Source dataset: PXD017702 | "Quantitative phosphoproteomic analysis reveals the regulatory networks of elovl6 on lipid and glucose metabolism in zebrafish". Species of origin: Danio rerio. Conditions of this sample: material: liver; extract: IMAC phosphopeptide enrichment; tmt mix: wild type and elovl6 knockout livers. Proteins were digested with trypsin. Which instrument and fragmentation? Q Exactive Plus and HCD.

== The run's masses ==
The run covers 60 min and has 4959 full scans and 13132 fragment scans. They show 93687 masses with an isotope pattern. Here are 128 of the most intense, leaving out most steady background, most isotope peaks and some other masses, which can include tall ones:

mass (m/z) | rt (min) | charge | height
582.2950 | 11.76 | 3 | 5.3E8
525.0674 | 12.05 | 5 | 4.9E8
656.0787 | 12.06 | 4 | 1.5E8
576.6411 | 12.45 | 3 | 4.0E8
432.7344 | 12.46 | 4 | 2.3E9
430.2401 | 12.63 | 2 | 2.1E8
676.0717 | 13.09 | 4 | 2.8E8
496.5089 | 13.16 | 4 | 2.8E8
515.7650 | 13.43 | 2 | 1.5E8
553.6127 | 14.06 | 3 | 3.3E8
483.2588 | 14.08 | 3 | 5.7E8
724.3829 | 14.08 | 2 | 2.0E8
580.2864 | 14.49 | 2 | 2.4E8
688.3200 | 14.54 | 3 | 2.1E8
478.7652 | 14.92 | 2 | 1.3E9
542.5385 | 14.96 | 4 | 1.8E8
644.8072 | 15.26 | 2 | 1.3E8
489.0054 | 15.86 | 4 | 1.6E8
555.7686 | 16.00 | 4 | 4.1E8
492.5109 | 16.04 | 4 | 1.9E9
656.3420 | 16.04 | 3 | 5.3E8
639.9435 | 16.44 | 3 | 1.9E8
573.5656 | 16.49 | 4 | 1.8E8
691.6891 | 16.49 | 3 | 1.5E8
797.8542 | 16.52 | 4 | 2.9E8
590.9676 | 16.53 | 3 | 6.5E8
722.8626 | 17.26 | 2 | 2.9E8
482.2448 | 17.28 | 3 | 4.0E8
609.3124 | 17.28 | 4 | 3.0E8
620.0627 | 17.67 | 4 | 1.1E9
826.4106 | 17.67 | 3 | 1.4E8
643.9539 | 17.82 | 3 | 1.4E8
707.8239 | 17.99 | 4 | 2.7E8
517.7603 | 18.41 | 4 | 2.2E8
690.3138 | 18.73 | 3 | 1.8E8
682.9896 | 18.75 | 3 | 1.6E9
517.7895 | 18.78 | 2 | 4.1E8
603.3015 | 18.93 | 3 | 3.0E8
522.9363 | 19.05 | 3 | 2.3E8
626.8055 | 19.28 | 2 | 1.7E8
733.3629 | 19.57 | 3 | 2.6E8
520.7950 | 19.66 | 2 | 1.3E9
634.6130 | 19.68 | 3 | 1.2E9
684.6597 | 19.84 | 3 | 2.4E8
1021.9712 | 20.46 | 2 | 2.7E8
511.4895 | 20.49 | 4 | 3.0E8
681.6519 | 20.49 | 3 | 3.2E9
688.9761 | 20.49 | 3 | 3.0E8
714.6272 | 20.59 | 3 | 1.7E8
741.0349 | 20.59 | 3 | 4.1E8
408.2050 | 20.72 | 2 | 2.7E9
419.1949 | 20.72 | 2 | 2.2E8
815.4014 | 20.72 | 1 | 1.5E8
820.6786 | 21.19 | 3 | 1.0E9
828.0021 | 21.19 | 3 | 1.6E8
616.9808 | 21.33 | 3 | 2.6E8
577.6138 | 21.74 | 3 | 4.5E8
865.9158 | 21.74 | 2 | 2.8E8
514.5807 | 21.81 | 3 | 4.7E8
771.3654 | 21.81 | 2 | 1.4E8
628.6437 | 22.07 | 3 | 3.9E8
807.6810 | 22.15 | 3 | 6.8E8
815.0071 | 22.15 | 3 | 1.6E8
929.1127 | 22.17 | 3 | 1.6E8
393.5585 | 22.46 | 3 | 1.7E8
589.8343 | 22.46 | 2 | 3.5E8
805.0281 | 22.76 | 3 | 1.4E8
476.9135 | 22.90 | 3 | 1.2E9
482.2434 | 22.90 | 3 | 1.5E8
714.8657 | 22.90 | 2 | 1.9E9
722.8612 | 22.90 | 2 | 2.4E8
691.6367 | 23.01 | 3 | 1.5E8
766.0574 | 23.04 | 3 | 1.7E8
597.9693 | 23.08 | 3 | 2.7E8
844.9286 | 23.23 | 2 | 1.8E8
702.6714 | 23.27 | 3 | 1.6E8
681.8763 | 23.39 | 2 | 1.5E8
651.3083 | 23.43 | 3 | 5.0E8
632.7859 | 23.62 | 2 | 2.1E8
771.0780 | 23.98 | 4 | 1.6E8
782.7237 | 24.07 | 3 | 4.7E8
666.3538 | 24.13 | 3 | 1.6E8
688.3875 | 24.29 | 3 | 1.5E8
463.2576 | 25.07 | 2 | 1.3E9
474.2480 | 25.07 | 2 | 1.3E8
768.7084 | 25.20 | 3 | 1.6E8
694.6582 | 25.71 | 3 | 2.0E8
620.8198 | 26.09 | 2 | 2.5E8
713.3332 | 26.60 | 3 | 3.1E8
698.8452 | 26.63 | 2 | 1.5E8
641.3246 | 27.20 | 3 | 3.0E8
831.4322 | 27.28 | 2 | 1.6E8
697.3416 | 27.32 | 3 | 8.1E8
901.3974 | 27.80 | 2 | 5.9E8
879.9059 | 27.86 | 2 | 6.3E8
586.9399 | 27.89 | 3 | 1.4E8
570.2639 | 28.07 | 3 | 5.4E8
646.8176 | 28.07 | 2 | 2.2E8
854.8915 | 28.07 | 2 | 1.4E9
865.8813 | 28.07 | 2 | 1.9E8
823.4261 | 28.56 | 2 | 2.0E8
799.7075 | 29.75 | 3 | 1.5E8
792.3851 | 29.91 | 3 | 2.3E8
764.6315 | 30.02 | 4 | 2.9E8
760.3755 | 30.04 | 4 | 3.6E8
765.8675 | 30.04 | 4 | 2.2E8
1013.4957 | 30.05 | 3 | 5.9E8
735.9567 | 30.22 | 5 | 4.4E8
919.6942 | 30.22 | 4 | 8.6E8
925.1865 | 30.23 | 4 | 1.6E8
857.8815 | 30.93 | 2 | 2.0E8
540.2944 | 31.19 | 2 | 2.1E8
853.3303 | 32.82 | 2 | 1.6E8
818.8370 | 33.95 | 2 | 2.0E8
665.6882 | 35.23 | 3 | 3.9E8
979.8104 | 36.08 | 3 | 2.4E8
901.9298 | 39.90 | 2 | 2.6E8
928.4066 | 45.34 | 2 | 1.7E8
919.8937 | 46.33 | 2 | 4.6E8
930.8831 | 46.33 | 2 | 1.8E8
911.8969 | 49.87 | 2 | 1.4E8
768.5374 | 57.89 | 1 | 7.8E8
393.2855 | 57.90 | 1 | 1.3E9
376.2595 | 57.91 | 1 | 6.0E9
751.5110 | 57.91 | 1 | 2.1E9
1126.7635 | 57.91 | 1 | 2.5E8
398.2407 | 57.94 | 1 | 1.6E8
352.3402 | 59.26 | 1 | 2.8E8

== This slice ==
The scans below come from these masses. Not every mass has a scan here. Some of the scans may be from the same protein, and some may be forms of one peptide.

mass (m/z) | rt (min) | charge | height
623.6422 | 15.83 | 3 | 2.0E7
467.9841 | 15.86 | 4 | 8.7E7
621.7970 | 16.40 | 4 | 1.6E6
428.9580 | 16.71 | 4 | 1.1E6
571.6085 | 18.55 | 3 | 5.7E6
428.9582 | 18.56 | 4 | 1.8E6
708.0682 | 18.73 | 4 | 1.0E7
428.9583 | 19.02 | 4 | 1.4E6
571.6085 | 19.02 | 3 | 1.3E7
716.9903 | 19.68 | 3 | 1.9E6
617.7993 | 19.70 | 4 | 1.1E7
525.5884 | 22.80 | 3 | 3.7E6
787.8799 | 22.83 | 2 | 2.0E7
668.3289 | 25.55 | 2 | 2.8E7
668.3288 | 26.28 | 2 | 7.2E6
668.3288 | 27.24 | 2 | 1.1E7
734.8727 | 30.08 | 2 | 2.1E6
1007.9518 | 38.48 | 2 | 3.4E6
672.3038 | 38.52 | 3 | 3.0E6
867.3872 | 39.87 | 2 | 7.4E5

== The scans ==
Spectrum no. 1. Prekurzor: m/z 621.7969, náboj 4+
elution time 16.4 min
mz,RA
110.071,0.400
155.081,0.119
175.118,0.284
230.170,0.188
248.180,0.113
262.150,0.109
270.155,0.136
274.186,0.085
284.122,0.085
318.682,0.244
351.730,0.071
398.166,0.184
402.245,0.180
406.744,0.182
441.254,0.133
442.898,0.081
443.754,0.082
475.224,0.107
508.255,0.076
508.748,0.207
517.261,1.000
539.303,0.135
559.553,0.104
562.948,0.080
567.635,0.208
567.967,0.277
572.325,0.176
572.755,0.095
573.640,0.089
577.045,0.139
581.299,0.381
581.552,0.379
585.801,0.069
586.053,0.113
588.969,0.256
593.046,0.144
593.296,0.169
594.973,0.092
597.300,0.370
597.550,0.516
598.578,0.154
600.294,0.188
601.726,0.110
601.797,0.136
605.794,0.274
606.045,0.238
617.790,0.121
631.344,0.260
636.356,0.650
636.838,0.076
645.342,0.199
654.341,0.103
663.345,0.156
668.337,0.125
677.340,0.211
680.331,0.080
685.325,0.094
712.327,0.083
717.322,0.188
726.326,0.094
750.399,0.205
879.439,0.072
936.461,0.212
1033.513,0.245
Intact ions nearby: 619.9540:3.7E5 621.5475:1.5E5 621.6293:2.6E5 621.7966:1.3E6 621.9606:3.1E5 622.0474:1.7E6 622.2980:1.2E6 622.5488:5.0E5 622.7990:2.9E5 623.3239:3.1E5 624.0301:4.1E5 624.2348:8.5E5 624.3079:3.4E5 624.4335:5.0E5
Labelled peaks: imm H at 110.071 | internal PG at 155.081 | y(1) at 175.118 | whole tag at 230.170 | y(4)++ at 270.155 | y(2) at 274.186 | internal PGE at 284.122 | y(5)++ at 318.682 | internal PGEN at 398.166 | y(3) at 402.245 | b(5)++ at 406.744 | b(6)-H3PO4++ at 441.254 | y(9)-H2O++ at 508.255 | y(9)-NH3++ at 508.748 | y(9)++ at 517.261 | y(4) at 539.303 | parent-H3PO4++++ at 597.300 | parent-H3PO4++++ isotope at 597.550 | parent-CH4SO++++ at 605.794 | parent-CH4SO++++ isotope at 606.045 | y(5) at 636.356 | b(10)-H3PO4++ at 677.340 | b(10)-H2O++ at 717.322 | b(10)++ at 726.326 | y(6) at 750.399 | y(7) at 879.439 | y(8) at 936.461 | y(9) at 1033.513
Putative IDs:
* [TMT6plex]-PTLRDS[Phospho]TM[Oxidation]SHPGENPHQVR	0.85
* [TMT6plex]-PTLRDSTM[Oxidation]S[Phospho]HPGENPHQVR	0.10
Positional isomers that this scan does not fully resolve.

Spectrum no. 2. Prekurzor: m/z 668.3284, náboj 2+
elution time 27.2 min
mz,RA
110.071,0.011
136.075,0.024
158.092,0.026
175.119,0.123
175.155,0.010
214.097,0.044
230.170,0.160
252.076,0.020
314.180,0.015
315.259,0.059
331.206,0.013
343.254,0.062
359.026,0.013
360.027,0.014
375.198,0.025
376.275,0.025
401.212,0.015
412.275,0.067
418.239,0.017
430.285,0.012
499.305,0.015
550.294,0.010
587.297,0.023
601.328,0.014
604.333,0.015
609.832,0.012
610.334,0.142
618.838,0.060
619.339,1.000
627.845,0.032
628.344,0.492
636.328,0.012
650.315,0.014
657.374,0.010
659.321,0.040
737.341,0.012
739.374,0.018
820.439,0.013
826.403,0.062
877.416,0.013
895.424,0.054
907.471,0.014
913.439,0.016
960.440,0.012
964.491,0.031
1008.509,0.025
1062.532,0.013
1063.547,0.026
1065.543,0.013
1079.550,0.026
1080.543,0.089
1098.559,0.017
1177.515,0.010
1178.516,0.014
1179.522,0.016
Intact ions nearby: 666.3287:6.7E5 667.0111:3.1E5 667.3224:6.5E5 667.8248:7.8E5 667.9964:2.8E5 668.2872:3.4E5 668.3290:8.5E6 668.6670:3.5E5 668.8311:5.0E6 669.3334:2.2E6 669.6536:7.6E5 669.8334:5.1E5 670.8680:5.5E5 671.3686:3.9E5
Labelled peaks: imm Y at 136.075 | y(1)-NH3 at 158.092 | y(1) at 175.119 | whole tag at 230.170 | y(3)-NH3 at 314.180 | a(1) at 315.259 | y(3) at 331.206 | b(1) at 343.254 | y(4)-NH3 at 401.212 | b(2)-H3PO4 at 412.275 | y(4) at 418.239 | b(3)-H3PO4 at 499.305 | parent-H3PO4++ at 619.339 | b(4)-H2O at 650.315 | b(5)-H3PO4 at 657.374 | parent-H2O++ at 659.321 | b(5)-H2O at 737.341 | y(7) at 739.374 | b(6)-H3PO4 at 820.439 | y(8) at 826.403 | y(9)-H3PO4 at 895.424 | b(7)-H3PO4 at 907.471 | b(8)-H3PO4 at 964.491 | b(9)-H3PO4 at 1063.547
Putative IDs:
* [TMT6plex]-IS[Phospho]SASYSGVR	0.85
* [TMT6plex]-ISS[Phospho]ASYSGVR	0.10
Positional isomers that this scan does not fully resolve.

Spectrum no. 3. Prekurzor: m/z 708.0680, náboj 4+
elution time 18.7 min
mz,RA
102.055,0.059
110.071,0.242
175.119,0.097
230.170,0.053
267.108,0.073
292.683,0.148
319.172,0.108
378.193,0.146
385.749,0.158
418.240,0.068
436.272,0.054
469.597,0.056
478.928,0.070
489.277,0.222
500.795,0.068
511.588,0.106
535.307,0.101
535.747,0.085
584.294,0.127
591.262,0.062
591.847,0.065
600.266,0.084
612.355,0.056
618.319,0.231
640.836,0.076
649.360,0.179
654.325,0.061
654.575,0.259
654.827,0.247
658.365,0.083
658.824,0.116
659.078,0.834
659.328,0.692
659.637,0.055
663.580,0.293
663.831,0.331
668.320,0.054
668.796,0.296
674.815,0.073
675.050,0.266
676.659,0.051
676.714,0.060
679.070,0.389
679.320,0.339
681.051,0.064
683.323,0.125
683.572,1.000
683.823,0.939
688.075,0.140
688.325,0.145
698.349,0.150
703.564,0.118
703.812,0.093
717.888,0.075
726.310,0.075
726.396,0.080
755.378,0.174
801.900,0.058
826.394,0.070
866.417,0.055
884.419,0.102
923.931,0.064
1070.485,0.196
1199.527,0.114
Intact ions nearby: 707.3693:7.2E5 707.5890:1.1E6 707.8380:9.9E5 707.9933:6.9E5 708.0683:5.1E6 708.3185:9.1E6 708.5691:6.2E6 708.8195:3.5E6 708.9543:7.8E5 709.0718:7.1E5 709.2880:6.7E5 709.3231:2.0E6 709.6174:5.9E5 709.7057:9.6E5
Labelled peaks: imm E at 102.055 | imm H at 110.071 | y(1) at 175.119 | whole tag at 230.170 | y(3) at 319.172 | y(7)++ at 378.193 | b(3)-H3PO4++ at 385.749 | y(4) at 418.240 | b(4)-H3PO4++ at 436.272 | y(5) at 489.277 | b(5)-H3PO4++ at 500.795 | y(10)++ at 535.747 | b(6)-H3PO4++ at 584.294 | y(11)-H2O++ at 591.262 | y(11)++ at 600.266 | y(6) at 618.319 | b(7)-H3PO4++ at 640.836 | y(12)++ at 668.796 | parent-H3PO4++++ at 683.572 | parent-H3PO4++++ isotope at 683.823 | b(8)-H3PO4++ at 698.349 | parent-H2O++++ at 703.564 | parent-NH3++++ at 703.812 | y(13)++ at 726.310 | y(7) at 755.378 | y(8)-H2O at 866.417 | y(8) at 884.419 | y(10) at 1070.485 | y(11) at 1199.527
Putative IDs:
* [TMT6plex]-K[TMT6plex]NS[Phospho]TES[Phospho]IN[Deamidated]HEGEEHEAVGSR	0.85
* something else	0.15

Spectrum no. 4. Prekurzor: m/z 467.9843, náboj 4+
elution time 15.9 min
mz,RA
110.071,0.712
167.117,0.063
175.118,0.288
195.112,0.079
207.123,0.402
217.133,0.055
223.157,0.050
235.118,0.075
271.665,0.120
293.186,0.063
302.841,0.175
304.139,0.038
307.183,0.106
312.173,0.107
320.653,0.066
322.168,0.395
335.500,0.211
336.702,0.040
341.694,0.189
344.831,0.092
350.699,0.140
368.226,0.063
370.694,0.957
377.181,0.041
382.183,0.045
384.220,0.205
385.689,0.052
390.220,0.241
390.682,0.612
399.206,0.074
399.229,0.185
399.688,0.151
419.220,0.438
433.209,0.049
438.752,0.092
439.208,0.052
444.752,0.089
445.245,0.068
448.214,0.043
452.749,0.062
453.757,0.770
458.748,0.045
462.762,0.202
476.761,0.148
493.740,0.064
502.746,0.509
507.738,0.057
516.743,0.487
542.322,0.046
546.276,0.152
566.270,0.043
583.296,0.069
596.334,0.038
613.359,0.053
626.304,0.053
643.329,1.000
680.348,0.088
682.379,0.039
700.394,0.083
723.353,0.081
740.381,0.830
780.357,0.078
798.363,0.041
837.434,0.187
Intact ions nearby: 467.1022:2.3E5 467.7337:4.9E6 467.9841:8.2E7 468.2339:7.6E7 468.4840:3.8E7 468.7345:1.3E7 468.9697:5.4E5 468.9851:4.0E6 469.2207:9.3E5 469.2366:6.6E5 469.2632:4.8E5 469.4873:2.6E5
Labelled peaks: imm H at 110.071 | internal PP-CO at 167.117 | y(1) at 175.118 | internal PP at 195.112 | internal PH-CO at 207.123 | internal PH at 235.118 | b(3)-H3PO4++ at 271.665 | b(4)-H3PO4++ at 307.183 | y(2) at 312.173 | b(3)++ at 320.653 | y(5)++ at 322.168 | b(7)+++ at 344.831 | b(5)-H3PO4++ at 350.699 | y(6)++ at 370.694 | b(8)+++ at 377.181 | y(3)-NH3 at 382.183 | b(5)-H2O++ at 390.682 | y(3) at 399.206 | b(6)-H3PO4++ at 399.229 | b(5)++ at 399.688 | y(7)++ at 419.220 | b(6)-H2O++ at 439.208 | b(6)++ at 448.214 | b(7)-H2O++ at 507.738 | b(7)++ at 516.743 | b(3)-H3PO4 at 542.322 | y(4) at 546.276 | internal PPFSH at 566.270 | b(4)-H3PO4 at 613.359 | y(5)-NH3 at 626.304 | y(5) at 643.329 | b(5)-H3PO4 at 700.394 | y(6)-NH3 at 723.353 | y(6) at 740.381 | b(5)-H2O at 780.357 | b(5) at 798.363 | y(7) at 837.434
Putative IDs:
* [TMT6plex]-RSS[Phospho]ASPHPPPFSHR	0.55
* [TMT6plex]-RS[Phospho]SASPHPPPFSHR	0.40
Positional isomers that this scan does not fully resolve.

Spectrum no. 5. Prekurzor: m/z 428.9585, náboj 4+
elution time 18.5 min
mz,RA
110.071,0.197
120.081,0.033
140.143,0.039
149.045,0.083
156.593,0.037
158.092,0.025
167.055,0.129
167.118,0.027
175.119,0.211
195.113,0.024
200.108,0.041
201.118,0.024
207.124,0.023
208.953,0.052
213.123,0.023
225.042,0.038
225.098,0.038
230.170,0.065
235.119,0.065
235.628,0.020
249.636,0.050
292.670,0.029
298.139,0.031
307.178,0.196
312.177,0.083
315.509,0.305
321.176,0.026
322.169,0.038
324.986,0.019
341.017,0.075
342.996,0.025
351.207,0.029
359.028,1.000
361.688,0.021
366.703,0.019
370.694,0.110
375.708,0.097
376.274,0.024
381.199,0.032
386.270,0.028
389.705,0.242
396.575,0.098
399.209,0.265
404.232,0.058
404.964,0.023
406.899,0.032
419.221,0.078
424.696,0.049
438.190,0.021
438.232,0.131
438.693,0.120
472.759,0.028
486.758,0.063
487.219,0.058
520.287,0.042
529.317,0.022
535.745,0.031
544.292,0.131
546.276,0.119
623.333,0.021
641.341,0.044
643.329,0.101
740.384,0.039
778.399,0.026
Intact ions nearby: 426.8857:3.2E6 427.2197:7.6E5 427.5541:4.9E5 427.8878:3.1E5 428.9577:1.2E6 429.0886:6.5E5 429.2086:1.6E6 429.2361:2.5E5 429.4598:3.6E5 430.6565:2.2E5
Labelled peaks: imm H at 110.071 | imm F at 120.081 | y(2)++ at 156.593 | y(1)-NH3 at 158.092 | internal PP-CO at 167.118 | y(1) at 175.119 | internal PP at 195.113 | y(3)++ at 200.108 | internal PH-CO at 207.124 | internal SH at 225.098 | whole tag at 230.170 | internal PH at 235.119 | y(2) at 312.177 | y(5)++ at 322.169 | y(6)-H2O++ at 361.688 | y(6)++ at 370.694 | y(3)-H2O at 381.199 | b(6)-H3PO4++ at 389.705 | y(3) at 399.209 | b(2) at 404.232 | y(7)++ at 419.221 | parent-NH3++++ at 424.696 | b(7)-H3PO4++ at 438.232 | b(6)++ at 438.693 | b(8)-H3PO4++ at 486.758 | b(7)++ at 487.219 | b(8)++ at 535.745 | b(4)-H3PO4 at 544.292 | y(4) at 546.276 | b(5)-H3PO4 at 641.341 | y(5) at 643.329 | y(6) at 740.384 | b(6)-H3PO4 at 778.399
Putative IDs:
* [TMT6plex]-SSAS[Phospho]PHPPPFSHR	0.98

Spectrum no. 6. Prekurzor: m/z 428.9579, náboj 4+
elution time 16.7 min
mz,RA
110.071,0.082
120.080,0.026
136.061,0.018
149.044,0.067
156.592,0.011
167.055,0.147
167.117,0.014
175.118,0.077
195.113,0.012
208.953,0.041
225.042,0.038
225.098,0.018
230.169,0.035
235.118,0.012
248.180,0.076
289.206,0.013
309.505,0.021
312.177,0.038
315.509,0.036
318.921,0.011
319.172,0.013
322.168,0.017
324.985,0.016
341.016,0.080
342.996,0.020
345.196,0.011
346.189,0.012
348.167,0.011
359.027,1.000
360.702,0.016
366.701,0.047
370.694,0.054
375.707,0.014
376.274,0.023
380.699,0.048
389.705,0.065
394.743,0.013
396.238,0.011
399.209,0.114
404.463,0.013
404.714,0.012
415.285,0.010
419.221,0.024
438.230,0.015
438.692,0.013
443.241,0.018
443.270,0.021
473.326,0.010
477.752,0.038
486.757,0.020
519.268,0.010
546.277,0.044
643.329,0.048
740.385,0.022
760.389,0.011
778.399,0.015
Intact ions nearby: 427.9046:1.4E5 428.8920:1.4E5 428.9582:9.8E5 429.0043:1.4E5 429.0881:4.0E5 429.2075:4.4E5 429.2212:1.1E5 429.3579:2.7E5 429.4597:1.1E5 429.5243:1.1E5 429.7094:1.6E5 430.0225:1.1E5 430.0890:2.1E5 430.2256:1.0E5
Same precursor as scan 5, but 2 min earlier. Shared peaks include scan 5's y(2)++, y(3), y(4), y(5), y(5)++, y(6), y(6)++ and y(7)++.
Labelled peaks: imm H at 110.071 | imm F at 120.080 | y(2)++ at 156.592 | y(1) at 175.118 | whole tag at 230.169 | a(1) at 289.206 | y(2) at 312.177 | y(5)++ at 322.168 | y(6)++ at 370.694 | b(6)-H3PO4++ at 389.705 | y(3) at 399.209 | parent-H3PO4++++ at 404.463 | parent-H3PO4++++ isotope at 404.714 | y(7)++ at 419.221 | b(7)-H3PO4++ at 438.230 | b(6)++ at 438.692 | b(8)-H3PO4++ at 486.757 | y(4) at 546.277 | y(5) at 643.329 | y(6) at 740.385 | b(6)-H3PO4 at 778.399
Putative IDs:
* [TMT6plex]-SSAS[Phospho]PHPPPFSHR	0.85
* [TMT6plex]-SS[Phospho]ASPHPPPFSHR	0.10
* [TMT6plex]-S[Phospho]SASPHPPPFSHR	0.05
Positional isomers that this scan does not fully resolve.

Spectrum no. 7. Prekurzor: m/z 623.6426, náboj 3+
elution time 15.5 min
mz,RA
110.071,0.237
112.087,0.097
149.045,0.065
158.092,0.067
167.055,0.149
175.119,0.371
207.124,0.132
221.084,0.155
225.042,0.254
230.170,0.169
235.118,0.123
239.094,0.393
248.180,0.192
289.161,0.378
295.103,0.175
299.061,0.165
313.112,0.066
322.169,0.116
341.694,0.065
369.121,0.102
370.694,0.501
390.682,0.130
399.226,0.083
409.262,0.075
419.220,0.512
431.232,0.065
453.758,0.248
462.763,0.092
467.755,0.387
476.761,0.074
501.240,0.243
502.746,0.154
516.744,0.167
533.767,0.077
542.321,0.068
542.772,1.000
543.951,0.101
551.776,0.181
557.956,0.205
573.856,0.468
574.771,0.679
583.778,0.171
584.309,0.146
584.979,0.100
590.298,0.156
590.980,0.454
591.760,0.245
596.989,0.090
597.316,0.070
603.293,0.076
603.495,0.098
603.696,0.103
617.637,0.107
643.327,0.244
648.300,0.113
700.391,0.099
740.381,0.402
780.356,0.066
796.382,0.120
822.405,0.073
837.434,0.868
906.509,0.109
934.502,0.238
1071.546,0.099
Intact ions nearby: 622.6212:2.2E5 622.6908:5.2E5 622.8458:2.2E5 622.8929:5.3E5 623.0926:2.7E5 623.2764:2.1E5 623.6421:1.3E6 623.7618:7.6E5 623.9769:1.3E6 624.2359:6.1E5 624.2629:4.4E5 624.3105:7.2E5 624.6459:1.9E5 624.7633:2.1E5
Labelled peaks: imm H at 110.071 | imm R-NH3 at 112.087 | y(1)-NH3 at 158.092 | y(1) at 175.119 | whole tag at 230.170 | y(5)++ at 322.169 | y(6)++ at 370.694 | b(5)-H2O++ at 390.682 | b(6)-H3PO4++ at 399.226 | y(7)++ at 419.220 | b(7)-H3PO4++ at 467.755 | b(7)++ at 516.744 | b(3)-H3PO4 at 542.321 | parent-H3PO4+++ at 590.980 | parent-H2O+++ at 617.637 | y(5) at 643.327 | b(5)-H3PO4 at 700.391 | y(6) at 740.381 | b(5)-H2O at 780.356 | y(7) at 837.434 | b(7)-H3PO4 at 934.502 | y(9) at 1071.546
Putative IDs:
* [TMT6plex]-RS[Phospho]SASPHPPPFSHR	0.50
* [TMT6plex]-RSS[Phospho]ASPHPPPFSHR	0.25
* [TMT6plex]-RSSAS[Phospho]PHPPPFSHR	0.20
Positional isomers that this scan does not fully resolve.

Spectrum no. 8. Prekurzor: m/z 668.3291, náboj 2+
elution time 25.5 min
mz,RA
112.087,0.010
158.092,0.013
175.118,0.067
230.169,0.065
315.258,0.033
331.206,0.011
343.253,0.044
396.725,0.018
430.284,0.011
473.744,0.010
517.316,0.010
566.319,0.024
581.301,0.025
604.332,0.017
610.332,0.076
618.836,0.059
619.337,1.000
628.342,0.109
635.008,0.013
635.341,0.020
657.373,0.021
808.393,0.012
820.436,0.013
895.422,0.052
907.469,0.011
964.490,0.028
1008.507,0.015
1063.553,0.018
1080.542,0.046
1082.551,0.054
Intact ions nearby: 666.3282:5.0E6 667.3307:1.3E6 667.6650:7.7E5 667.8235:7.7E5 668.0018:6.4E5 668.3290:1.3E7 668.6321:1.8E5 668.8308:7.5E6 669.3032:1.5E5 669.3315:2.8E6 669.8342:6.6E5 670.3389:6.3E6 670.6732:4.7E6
The same precursor as scan 2, but 2 min earlier. A modification may sit on another residue here, which would move the fragments between the two sites. Shared peaks include scan 2's b(1), y(1) and y(3).
Labelled peaks: imm R-NH3 at 112.087 | y(1)-NH3 at 158.092 | y(1) at 175.118 | whole tag at 230.169 | a(1) at 315.258 | y(3) at 331.206 | b(1) at 343.253 | b(2) at 430.284 | b(3) at 517.316 | y(5) at 581.301 | parent-H3PO4++ at 619.337 | b(5)-H3PO4 at 657.373 | y(8)-H3PO4 at 808.393 | b(6)-H3PO4 at 820.436 | y(9)-H3PO4 at 895.422 | b(7)-H3PO4 at 907.469 | b(8)-H3PO4 at 964.490 | b(9)-H3PO4 at 1063.553
Putative IDs:
* [TMT6plex]-ISSAS[Phospho]YSGVR	0.95

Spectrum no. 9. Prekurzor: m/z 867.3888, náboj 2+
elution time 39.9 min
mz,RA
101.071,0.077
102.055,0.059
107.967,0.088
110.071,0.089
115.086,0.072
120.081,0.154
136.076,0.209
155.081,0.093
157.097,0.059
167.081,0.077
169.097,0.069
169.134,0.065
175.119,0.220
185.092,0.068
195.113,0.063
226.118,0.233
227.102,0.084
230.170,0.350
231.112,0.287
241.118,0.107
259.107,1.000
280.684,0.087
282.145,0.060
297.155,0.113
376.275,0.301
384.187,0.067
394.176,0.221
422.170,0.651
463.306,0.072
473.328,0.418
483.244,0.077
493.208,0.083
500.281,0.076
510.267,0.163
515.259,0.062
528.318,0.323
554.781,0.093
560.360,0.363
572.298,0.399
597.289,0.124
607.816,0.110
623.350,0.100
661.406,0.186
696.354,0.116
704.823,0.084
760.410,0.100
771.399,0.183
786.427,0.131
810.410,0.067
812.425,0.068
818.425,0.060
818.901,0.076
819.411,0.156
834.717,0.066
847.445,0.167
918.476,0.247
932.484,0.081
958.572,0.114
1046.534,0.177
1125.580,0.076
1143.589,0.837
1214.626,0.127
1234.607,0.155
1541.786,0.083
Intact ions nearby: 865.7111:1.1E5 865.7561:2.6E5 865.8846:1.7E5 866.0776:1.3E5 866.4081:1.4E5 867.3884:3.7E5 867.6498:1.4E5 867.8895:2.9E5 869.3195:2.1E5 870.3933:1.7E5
Labelled peaks: imm Q at 101.071 | imm H at 110.071 | imm F at 120.081 | imm Y at 136.076 | internal AP at 169.097 | y(1) at 175.119 | internal PQ at 226.118 | b(2)-H3PO4 at 259.107 | internal APQ at 297.155 | internal PQAS at 384.187 | b(3)-H3PO4 at 422.170 | b(4)-H3PO4 at 493.208 | y(4) at 510.267 | y(9)-NH3++ at 515.259 | y(10)++ at 572.298 | y(11)++ at 607.816 | y(5) at 623.350 | y(6) at 760.410 | y(7) at 847.445 | y(8) at 918.476 | y(9) at 1046.534 | y(10)-H2O at 1125.580 | y(10) at 1143.589 | y(11) at 1214.626
Putative IDs:
* [Acetyl]-S[Phospho]FYAPQASHISFTR	0.99

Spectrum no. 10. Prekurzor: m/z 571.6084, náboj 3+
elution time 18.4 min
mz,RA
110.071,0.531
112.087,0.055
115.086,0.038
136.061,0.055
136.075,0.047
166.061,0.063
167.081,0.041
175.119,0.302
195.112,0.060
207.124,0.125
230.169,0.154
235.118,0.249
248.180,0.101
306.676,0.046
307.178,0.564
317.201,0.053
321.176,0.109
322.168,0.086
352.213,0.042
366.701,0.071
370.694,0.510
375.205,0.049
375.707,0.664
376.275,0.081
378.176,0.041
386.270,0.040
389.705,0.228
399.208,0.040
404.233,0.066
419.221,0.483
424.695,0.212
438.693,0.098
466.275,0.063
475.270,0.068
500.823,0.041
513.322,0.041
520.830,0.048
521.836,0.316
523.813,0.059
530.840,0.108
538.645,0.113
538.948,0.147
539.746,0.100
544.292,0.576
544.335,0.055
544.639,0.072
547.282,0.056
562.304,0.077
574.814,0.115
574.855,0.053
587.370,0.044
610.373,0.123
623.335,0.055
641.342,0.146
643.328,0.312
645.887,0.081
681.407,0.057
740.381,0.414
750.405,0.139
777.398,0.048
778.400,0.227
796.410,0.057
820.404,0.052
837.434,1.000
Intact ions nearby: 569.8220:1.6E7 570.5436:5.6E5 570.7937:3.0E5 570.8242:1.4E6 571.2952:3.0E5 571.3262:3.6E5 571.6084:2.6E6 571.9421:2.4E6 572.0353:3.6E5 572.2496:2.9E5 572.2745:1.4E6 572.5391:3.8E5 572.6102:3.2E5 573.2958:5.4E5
Same neutral mass as scan 6, in a different charge state, but 2 min later. The peaks in common include scan 6's b(6)++, y(1), y(3), y(5), y(5)++, y(6), y(6)++ and y(7)++.
Labelled peaks: imm H at 110.071 | imm R-NH3 at 112.087 | y(1) at 175.119 | internal PP at 195.112 | internal PH-CO at 207.124 | whole tag at 230.169 | internal PH at 235.118 | b(1) at 317.201 | y(5)++ at 322.168 | y(6)++ at 370.694 | b(6)-H3PO4++ at 389.705 | y(3) at 399.208 | b(2) at 404.233 | y(7)++ at 419.221 | b(6)++ at 438.693 | b(3) at 475.270 | parent-H3PO4+++ at 538.948 | b(4)-H3PO4 at 544.292 | b(5)-H3PO4 at 641.342 | y(5) at 643.328 | y(6) at 740.381 | b(6)-H3PO4 at 778.400 | y(7)-NH3 at 820.404 | y(7) at 837.434
Putative IDs:
* [TMT6plex]-SSAS[Phospho]PHPPPFSHR	0.99

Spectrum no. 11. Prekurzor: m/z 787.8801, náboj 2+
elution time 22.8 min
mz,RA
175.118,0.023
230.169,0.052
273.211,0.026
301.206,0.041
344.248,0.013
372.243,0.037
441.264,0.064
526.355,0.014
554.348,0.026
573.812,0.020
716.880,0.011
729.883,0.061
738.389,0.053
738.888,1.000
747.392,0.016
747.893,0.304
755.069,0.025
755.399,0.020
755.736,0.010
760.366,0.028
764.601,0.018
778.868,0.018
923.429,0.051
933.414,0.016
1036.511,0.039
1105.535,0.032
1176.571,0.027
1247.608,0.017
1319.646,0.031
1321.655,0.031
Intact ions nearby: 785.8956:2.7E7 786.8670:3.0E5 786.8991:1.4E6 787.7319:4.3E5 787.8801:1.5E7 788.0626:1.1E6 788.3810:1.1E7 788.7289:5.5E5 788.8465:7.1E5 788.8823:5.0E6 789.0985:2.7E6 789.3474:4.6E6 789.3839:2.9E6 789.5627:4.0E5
Labelled peaks: y(1) at 175.118 | whole tag at 230.169 | a(1) at 273.211 | b(1) at 301.206 | a(2) at 344.248 | b(2) at 372.243 | b(3)-H3PO4 at 441.264 | b(4)-H3PO4 at 554.348 | parent-H3PO4++ at 738.888 | y(9) at 760.366 | parent-H2O++ at 778.868 | y(10) at 923.429 | y(11) at 1036.511 | y(12)-H3PO4 at 1105.535 | y(13)-H3PO4 at 1176.571
Putative IDs:
* [TMT6plex]-AAS[Phospho]IYGGAGGQGTR	0.90

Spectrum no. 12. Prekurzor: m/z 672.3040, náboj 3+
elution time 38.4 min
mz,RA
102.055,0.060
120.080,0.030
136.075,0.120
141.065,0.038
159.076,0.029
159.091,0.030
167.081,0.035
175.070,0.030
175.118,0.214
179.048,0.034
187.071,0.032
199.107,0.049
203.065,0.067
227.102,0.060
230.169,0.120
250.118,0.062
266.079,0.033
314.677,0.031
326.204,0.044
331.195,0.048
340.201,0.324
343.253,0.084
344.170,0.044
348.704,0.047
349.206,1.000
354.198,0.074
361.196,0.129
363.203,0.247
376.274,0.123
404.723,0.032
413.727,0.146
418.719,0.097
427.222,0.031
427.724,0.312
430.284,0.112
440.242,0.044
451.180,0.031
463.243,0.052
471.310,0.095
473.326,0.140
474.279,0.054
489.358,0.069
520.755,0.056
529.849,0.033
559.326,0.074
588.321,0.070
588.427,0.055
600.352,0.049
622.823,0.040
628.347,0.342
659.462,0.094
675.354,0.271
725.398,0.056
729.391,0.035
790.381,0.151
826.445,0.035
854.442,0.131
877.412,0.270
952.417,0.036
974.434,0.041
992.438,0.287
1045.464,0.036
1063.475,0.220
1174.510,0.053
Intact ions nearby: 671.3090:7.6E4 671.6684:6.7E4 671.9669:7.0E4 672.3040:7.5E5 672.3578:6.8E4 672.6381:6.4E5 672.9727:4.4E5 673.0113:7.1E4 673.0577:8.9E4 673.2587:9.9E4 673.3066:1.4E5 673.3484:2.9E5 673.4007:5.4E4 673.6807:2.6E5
Labelled peaks: imm E at 102.055 | imm W at 159.091 | y(1) at 175.118 | whole tag at 230.169 | b(1) at 343.253 | y(2)-NH3 at 344.170 | y(2) at 361.196 | b(2) at 430.284 | y(3) at 474.279 | b(3) at 559.326 | y(4) at 588.321 | b(4)-H3PO4 at 628.347 | y(5) at 675.354 | b(5)-H3PO4 at 725.398 | y(6) at 790.381 | b(6)-H3PO4 at 854.442 | y(7) at 877.412 | b(6) at 952.417 | y(8)-H2O at 974.434 | y(8) at 992.438 | y(9)-H2O at 1045.464 | y(9) at 1063.475 | y(10)-H2O at 1174.510
Putative IDs:
* [TMT6plex]-LSES[Phospho]PEADSDSNLWR	0.99

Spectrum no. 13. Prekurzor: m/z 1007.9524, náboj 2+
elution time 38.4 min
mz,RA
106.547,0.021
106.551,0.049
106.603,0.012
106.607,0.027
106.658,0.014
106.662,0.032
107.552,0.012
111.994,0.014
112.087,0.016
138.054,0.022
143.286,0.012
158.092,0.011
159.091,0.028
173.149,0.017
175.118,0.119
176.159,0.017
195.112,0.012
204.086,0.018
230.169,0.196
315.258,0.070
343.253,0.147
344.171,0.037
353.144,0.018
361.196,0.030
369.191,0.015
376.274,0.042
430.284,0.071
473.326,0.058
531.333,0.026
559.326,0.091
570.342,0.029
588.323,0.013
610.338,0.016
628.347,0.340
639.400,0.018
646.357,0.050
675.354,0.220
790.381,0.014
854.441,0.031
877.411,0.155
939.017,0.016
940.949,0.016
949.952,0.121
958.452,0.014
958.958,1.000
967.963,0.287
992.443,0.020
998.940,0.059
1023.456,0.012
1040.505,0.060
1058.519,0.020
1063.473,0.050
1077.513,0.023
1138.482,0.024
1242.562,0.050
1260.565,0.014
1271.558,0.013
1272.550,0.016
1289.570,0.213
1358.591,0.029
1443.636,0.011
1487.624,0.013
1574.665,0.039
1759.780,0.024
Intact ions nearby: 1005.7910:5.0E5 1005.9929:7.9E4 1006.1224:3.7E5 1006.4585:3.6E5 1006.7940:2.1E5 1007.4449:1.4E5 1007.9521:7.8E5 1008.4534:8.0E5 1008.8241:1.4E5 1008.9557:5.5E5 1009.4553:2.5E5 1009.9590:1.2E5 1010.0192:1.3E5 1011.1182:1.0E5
The same neutral mass as scan 12, in a different charge state and at about the same time. Shared peaks include that scan's y(1), y(2), y(4), y(5), y(6), y(7), y(8) and y(9).
Labelled peaks: imm R-NH3 at 112.087 | y(1)-NH3 at 158.092 | imm W at 159.091 | y(1) at 175.118 | whole tag at 230.169 | a(1) at 315.258 | b(1) at 343.253 | y(2)-NH3 at 344.171 | y(2) at 361.196 | b(2) at 430.284 | a(3) at 531.333 | b(3) at 559.326 | y(4) at 588.323 | b(4)-H3PO4 at 628.347 | y(5) at 675.354 | y(6) at 790.381 | b(6)-H3PO4 at 854.441 | y(7) at 877.411 | parent-H3PO4++ at 958.958 | y(8) at 992.443 | parent-H2O++ at 998.940 | b(7) at 1023.456 | b(8)-H3PO4 at 1040.505 | y(9) at 1063.473 | b(8) at 1138.482 | b(10)-H3PO4 at 1242.562 | y(11)-H2O at 1271.558 | y(11)-NH3 at 1272.550 | y(11) at 1289.570 | y(12)-H3PO4 at 1358.591 | b(12)-H3PO4 at 1443.636 | y(13)-H3PO4 at 1487.624 | y(14)-H3PO4 at 1574.665
Putative IDs:
* [TMT6plex]-LSES[Phospho]PEADSDSNLWR	0.99

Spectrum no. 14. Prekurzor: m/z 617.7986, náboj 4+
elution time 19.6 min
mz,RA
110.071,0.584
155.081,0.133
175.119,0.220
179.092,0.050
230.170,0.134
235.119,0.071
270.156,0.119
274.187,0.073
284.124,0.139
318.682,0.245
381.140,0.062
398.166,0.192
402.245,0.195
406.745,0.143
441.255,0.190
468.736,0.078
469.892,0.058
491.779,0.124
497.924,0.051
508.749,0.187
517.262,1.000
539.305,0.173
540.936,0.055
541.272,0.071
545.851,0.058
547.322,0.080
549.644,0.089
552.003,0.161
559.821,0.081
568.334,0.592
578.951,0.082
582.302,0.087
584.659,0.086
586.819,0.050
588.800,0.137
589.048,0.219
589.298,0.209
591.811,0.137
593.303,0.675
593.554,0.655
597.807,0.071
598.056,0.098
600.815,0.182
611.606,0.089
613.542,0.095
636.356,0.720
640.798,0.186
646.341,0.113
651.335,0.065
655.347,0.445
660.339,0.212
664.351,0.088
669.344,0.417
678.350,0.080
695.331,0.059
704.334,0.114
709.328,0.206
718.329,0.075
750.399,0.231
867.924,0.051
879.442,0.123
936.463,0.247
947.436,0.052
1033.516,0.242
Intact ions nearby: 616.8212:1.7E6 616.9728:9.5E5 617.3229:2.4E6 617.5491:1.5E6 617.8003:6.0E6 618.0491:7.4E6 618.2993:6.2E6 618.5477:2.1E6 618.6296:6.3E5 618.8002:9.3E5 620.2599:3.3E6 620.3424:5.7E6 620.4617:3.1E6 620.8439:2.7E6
Against scan 1, the neutral mass is about 15.99 Da lighter. Recurring here: scan 1's y(4)++, y(5), y(5)++, y(6), y(7), y(8), y(9) and y(9)++. Shifted by that mass, divided by the ion's charge: that scan's b(10)++ to 718.329.
Labelled peaks: imm H at 110.071 | internal PG at 155.081 | y(1) at 175.119 | whole tag at 230.170 | internal HP at 235.119 | y(4)++ at 270.156 | y(2) at 274.187 | internal PGE at 284.124 | y(5)++ at 318.682 | internal PGEN at 398.166 | y(3) at 402.245 | b(5)++ at 406.745 | b(6)-H3PO4++ at 441.255 | y(8)++ at 468.736 | b(7)-H3PO4++ at 491.779 | y(9)-NH3++ at 508.749 | y(9)++ at 517.262 | y(4) at 539.305 | parent-H3PO4++++ at 593.303 | parent-H3PO4++++ isotope at 593.554 | b(9)-H3PO4++ at 600.815 | b(14)+++ at 611.606 | parent-NH3++++ at 613.542 | y(5) at 636.356 | b(9)-H2O++ at 640.798 | b(10)-H3PO4++ at 669.344 | b(10)-H2O++ at 709.328 | b(10)++ at 718.329 | y(6) at 750.399 | b(14)-H3PO4++ at 867.924 | y(7) at 879.442 | y(8) at 936.463 | y(9) at 1033.516
Putative IDs:
* [TMT6plex]-PTLRDS[Phospho]TMSHPGENPHQVR	0.90
* [TMT6plex]-PTLRDST[Phospho]MSHPGENPHQVR	0.05
Positional isomers that this scan does not fully resolve.

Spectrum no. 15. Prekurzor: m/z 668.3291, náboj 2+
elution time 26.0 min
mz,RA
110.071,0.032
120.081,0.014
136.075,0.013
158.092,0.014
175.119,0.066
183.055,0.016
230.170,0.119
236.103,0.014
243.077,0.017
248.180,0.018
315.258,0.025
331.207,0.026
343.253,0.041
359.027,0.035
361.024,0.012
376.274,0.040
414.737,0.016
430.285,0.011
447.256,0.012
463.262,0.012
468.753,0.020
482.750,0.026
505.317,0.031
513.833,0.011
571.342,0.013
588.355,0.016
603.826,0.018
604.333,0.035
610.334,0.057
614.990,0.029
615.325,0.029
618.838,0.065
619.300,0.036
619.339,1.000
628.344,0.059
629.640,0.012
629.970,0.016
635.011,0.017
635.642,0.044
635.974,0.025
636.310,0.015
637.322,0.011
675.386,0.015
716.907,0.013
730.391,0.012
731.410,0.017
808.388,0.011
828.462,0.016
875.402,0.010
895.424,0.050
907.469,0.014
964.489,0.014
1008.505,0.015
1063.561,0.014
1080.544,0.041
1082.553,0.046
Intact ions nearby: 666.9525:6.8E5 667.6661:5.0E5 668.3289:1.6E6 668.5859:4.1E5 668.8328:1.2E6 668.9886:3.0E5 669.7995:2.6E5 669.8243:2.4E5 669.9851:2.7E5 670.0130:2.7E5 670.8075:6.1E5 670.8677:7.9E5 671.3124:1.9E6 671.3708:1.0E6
Same precursor as scan 8. A modification may sit on another residue here, which would move the fragments between the two sites. Recurring here: scan 8's b(1), b(2), y(1) and y(3).
Labelled peaks: imm Y at 136.075 | y(1)-NH3 at 158.092 | y(1) at 175.119 | whole tag at 230.170 | a(1) at 315.258 | y(3) at 331.207 | b(1) at 343.253 | b(2) at 430.285 | b(4) at 588.355 | parent-H3PO4++ at 619.339 | b(5) at 675.386 | y(8)-H3PO4 at 808.388 | y(9)-H3PO4 at 895.424 | b(7)-H3PO4 at 907.469 | b(8)-H3PO4 at 964.489 | b(9)-H3PO4 at 1063.561
Putative IDs:
* [TMT6plex]-ISSASYS[Phospho]GVR	0.95

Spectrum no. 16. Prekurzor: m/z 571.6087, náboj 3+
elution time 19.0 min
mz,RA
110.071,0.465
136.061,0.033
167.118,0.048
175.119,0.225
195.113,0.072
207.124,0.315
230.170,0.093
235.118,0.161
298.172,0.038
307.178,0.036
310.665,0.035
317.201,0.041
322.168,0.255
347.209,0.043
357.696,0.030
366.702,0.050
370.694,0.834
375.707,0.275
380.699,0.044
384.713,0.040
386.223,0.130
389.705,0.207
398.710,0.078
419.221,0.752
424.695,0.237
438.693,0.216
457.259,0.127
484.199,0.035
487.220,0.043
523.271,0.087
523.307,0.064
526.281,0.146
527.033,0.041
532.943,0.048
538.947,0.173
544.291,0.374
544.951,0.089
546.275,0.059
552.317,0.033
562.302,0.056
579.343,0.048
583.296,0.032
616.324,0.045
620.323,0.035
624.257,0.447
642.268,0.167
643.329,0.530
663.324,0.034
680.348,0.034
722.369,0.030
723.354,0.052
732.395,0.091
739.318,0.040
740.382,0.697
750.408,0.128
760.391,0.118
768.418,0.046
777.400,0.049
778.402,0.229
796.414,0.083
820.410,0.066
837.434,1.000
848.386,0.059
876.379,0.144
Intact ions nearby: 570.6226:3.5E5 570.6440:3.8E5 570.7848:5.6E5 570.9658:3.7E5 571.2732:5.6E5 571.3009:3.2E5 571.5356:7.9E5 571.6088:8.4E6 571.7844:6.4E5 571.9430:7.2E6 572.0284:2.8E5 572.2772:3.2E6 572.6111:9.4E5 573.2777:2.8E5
Same neutral mass as scan 5, at another charge and at about the same time. A modification may sit on another residue here, which would move the fragments between the two sites. Shared peaks include scan 5's b(7)++, y(1), y(4), y(5), y(5)++, y(6), y(6)++ and y(7)++.
Labelled peaks: imm H at 110.071 | internal PP-CO at 167.118 | y(1) at 175.119 | internal PP at 195.113 | internal PH-CO at 207.124 | whole tag at 230.170 | internal PH at 235.118 | b(1) at 317.201 | y(5)++ at 322.168 | y(6)++ at 370.694 | b(2)-H3PO4 at 386.223 | b(6)-H3PO4++ at 389.705 | y(7)++ at 419.221 | b(6)++ at 438.693 | b(3)-H3PO4 at 457.259 | b(2) at 484.199 | b(7)++ at 487.220 | parent-H3PO4+++ at 538.947 | b(4)-H3PO4 at 544.291 | y(4) at 546.275 | b(4)-H2O at 624.257 | b(4) at 642.268 | y(5) at 643.329 | internal PPPFSH at 663.324 | y(6)-H2O at 722.369 | y(6)-NH3 at 723.354 | b(5) at 739.318 | y(6) at 740.382 | b(6)-H3PO4 at 778.402 | y(7)-NH3 at 820.410 | y(7) at 837.434 | a(6) at 848.386 | b(6) at 876.379
Putative IDs:
* [TMT6plex]-SS[Phospho]ASPHPPPFSHR	0.90
* [TMT6plex]-S[Phospho]SASPHPPPFSHR	0.10
Positional isomers that this scan does not fully resolve.

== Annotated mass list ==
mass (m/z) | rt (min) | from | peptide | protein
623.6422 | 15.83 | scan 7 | [TMT6plex]-RS[Phospho]SASPHPPPFSHR (site uncertain) | cpeb4
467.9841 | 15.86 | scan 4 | [TMT6plex]-RSS[Phospho]ASPHPPPFSHR (site uncertain) | cpeb4
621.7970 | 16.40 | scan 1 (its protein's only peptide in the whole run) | [TMT6plex]-PTLRDS[Phospho]TM[Oxidation]SHPGENPHQVR (site uncertain) | prkci (rests on one peptide)
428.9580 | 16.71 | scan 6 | [TMT6plex]-SSAS[Phospho]PHPPPFSHR (site uncertain) | cpeb4
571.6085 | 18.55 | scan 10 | [TMT6plex]-SSAS[Phospho]PHPPPFSHR | cpeb4
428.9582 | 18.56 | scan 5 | [TMT6plex]-SSAS[Phospho]PHPPPFSHR | cpeb4
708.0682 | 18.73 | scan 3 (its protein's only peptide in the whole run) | [TMT6plex]-K[TMT6plex]NS[Phospho]TES[Phospho]IN[Deamidated]HEGEEHEAVGSR | prkci (rests on one peptide)
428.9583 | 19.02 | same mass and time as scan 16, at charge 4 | [TMT6plex]-SS[Phospho]ASPHPPPFSHR (site uncertain) | cpeb4
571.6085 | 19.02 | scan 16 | [TMT6plex]-SS[Phospho]ASPHPPPFSHR (site uncertain) | cpeb4
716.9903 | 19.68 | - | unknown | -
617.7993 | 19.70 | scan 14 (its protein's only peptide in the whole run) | [TMT6plex]-PTLRDS[Phospho]TMSHPGENPHQVR (site uncertain) | prkci (rests on one peptide)
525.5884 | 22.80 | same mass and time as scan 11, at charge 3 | [TMT6plex]-AAS[Phospho]IYGGAGGQGTR | krt18 (or a close relative)
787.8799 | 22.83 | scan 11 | [TMT6plex]-AAS[Phospho]IYGGAGGQGTR | krt18 (or a close relative)
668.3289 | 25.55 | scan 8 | [TMT6plex]-ISSAS[Phospho]YSGVR | krt18 (or a close relative)
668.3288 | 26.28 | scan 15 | [TMT6plex]-ISSASYS[Phospho]GVR | krt18 (or a close relative)
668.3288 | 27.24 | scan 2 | [TMT6plex]-IS[Phospho]SASYSGVR (site uncertain) | krt18 (or a close relative)
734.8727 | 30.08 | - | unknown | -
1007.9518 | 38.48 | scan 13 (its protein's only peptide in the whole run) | [TMT6plex]-LSES[Phospho]PEADSDSNLWR | arhgef28a (rests on one peptide)
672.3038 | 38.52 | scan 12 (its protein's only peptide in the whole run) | [TMT6plex]-LSES[Phospho]PEADSDSNLWR | arhgef28a (rests on one peptide)
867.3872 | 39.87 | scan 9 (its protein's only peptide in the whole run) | [Acetyl]-S[Phospho]FYAPQASHISFTR | krt18b (or a close relative) (rests on one peptide)

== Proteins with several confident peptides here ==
- Scans 1, 3 and 14: 2 peptides of Protein kinase C iota type (prkci, Q90XF2). These scans cover residues 2-20 and 213-232 of its 588 residues.
- Scans 2, 8, 11 and 15: 2 peptides of Keratin, type I cytoskeletal 18 (krt18, Q7ZTS4). These scans cover residues 34-57 of its 431 residues.
- Scans 4, 5, 6, 7, 10 and 16: 2 peptides of Cytoplasmic polyadenylation element-binding protein 4 (cpeb4, Q7SXN4). These scans cover residues 181-194 of its 635 residues.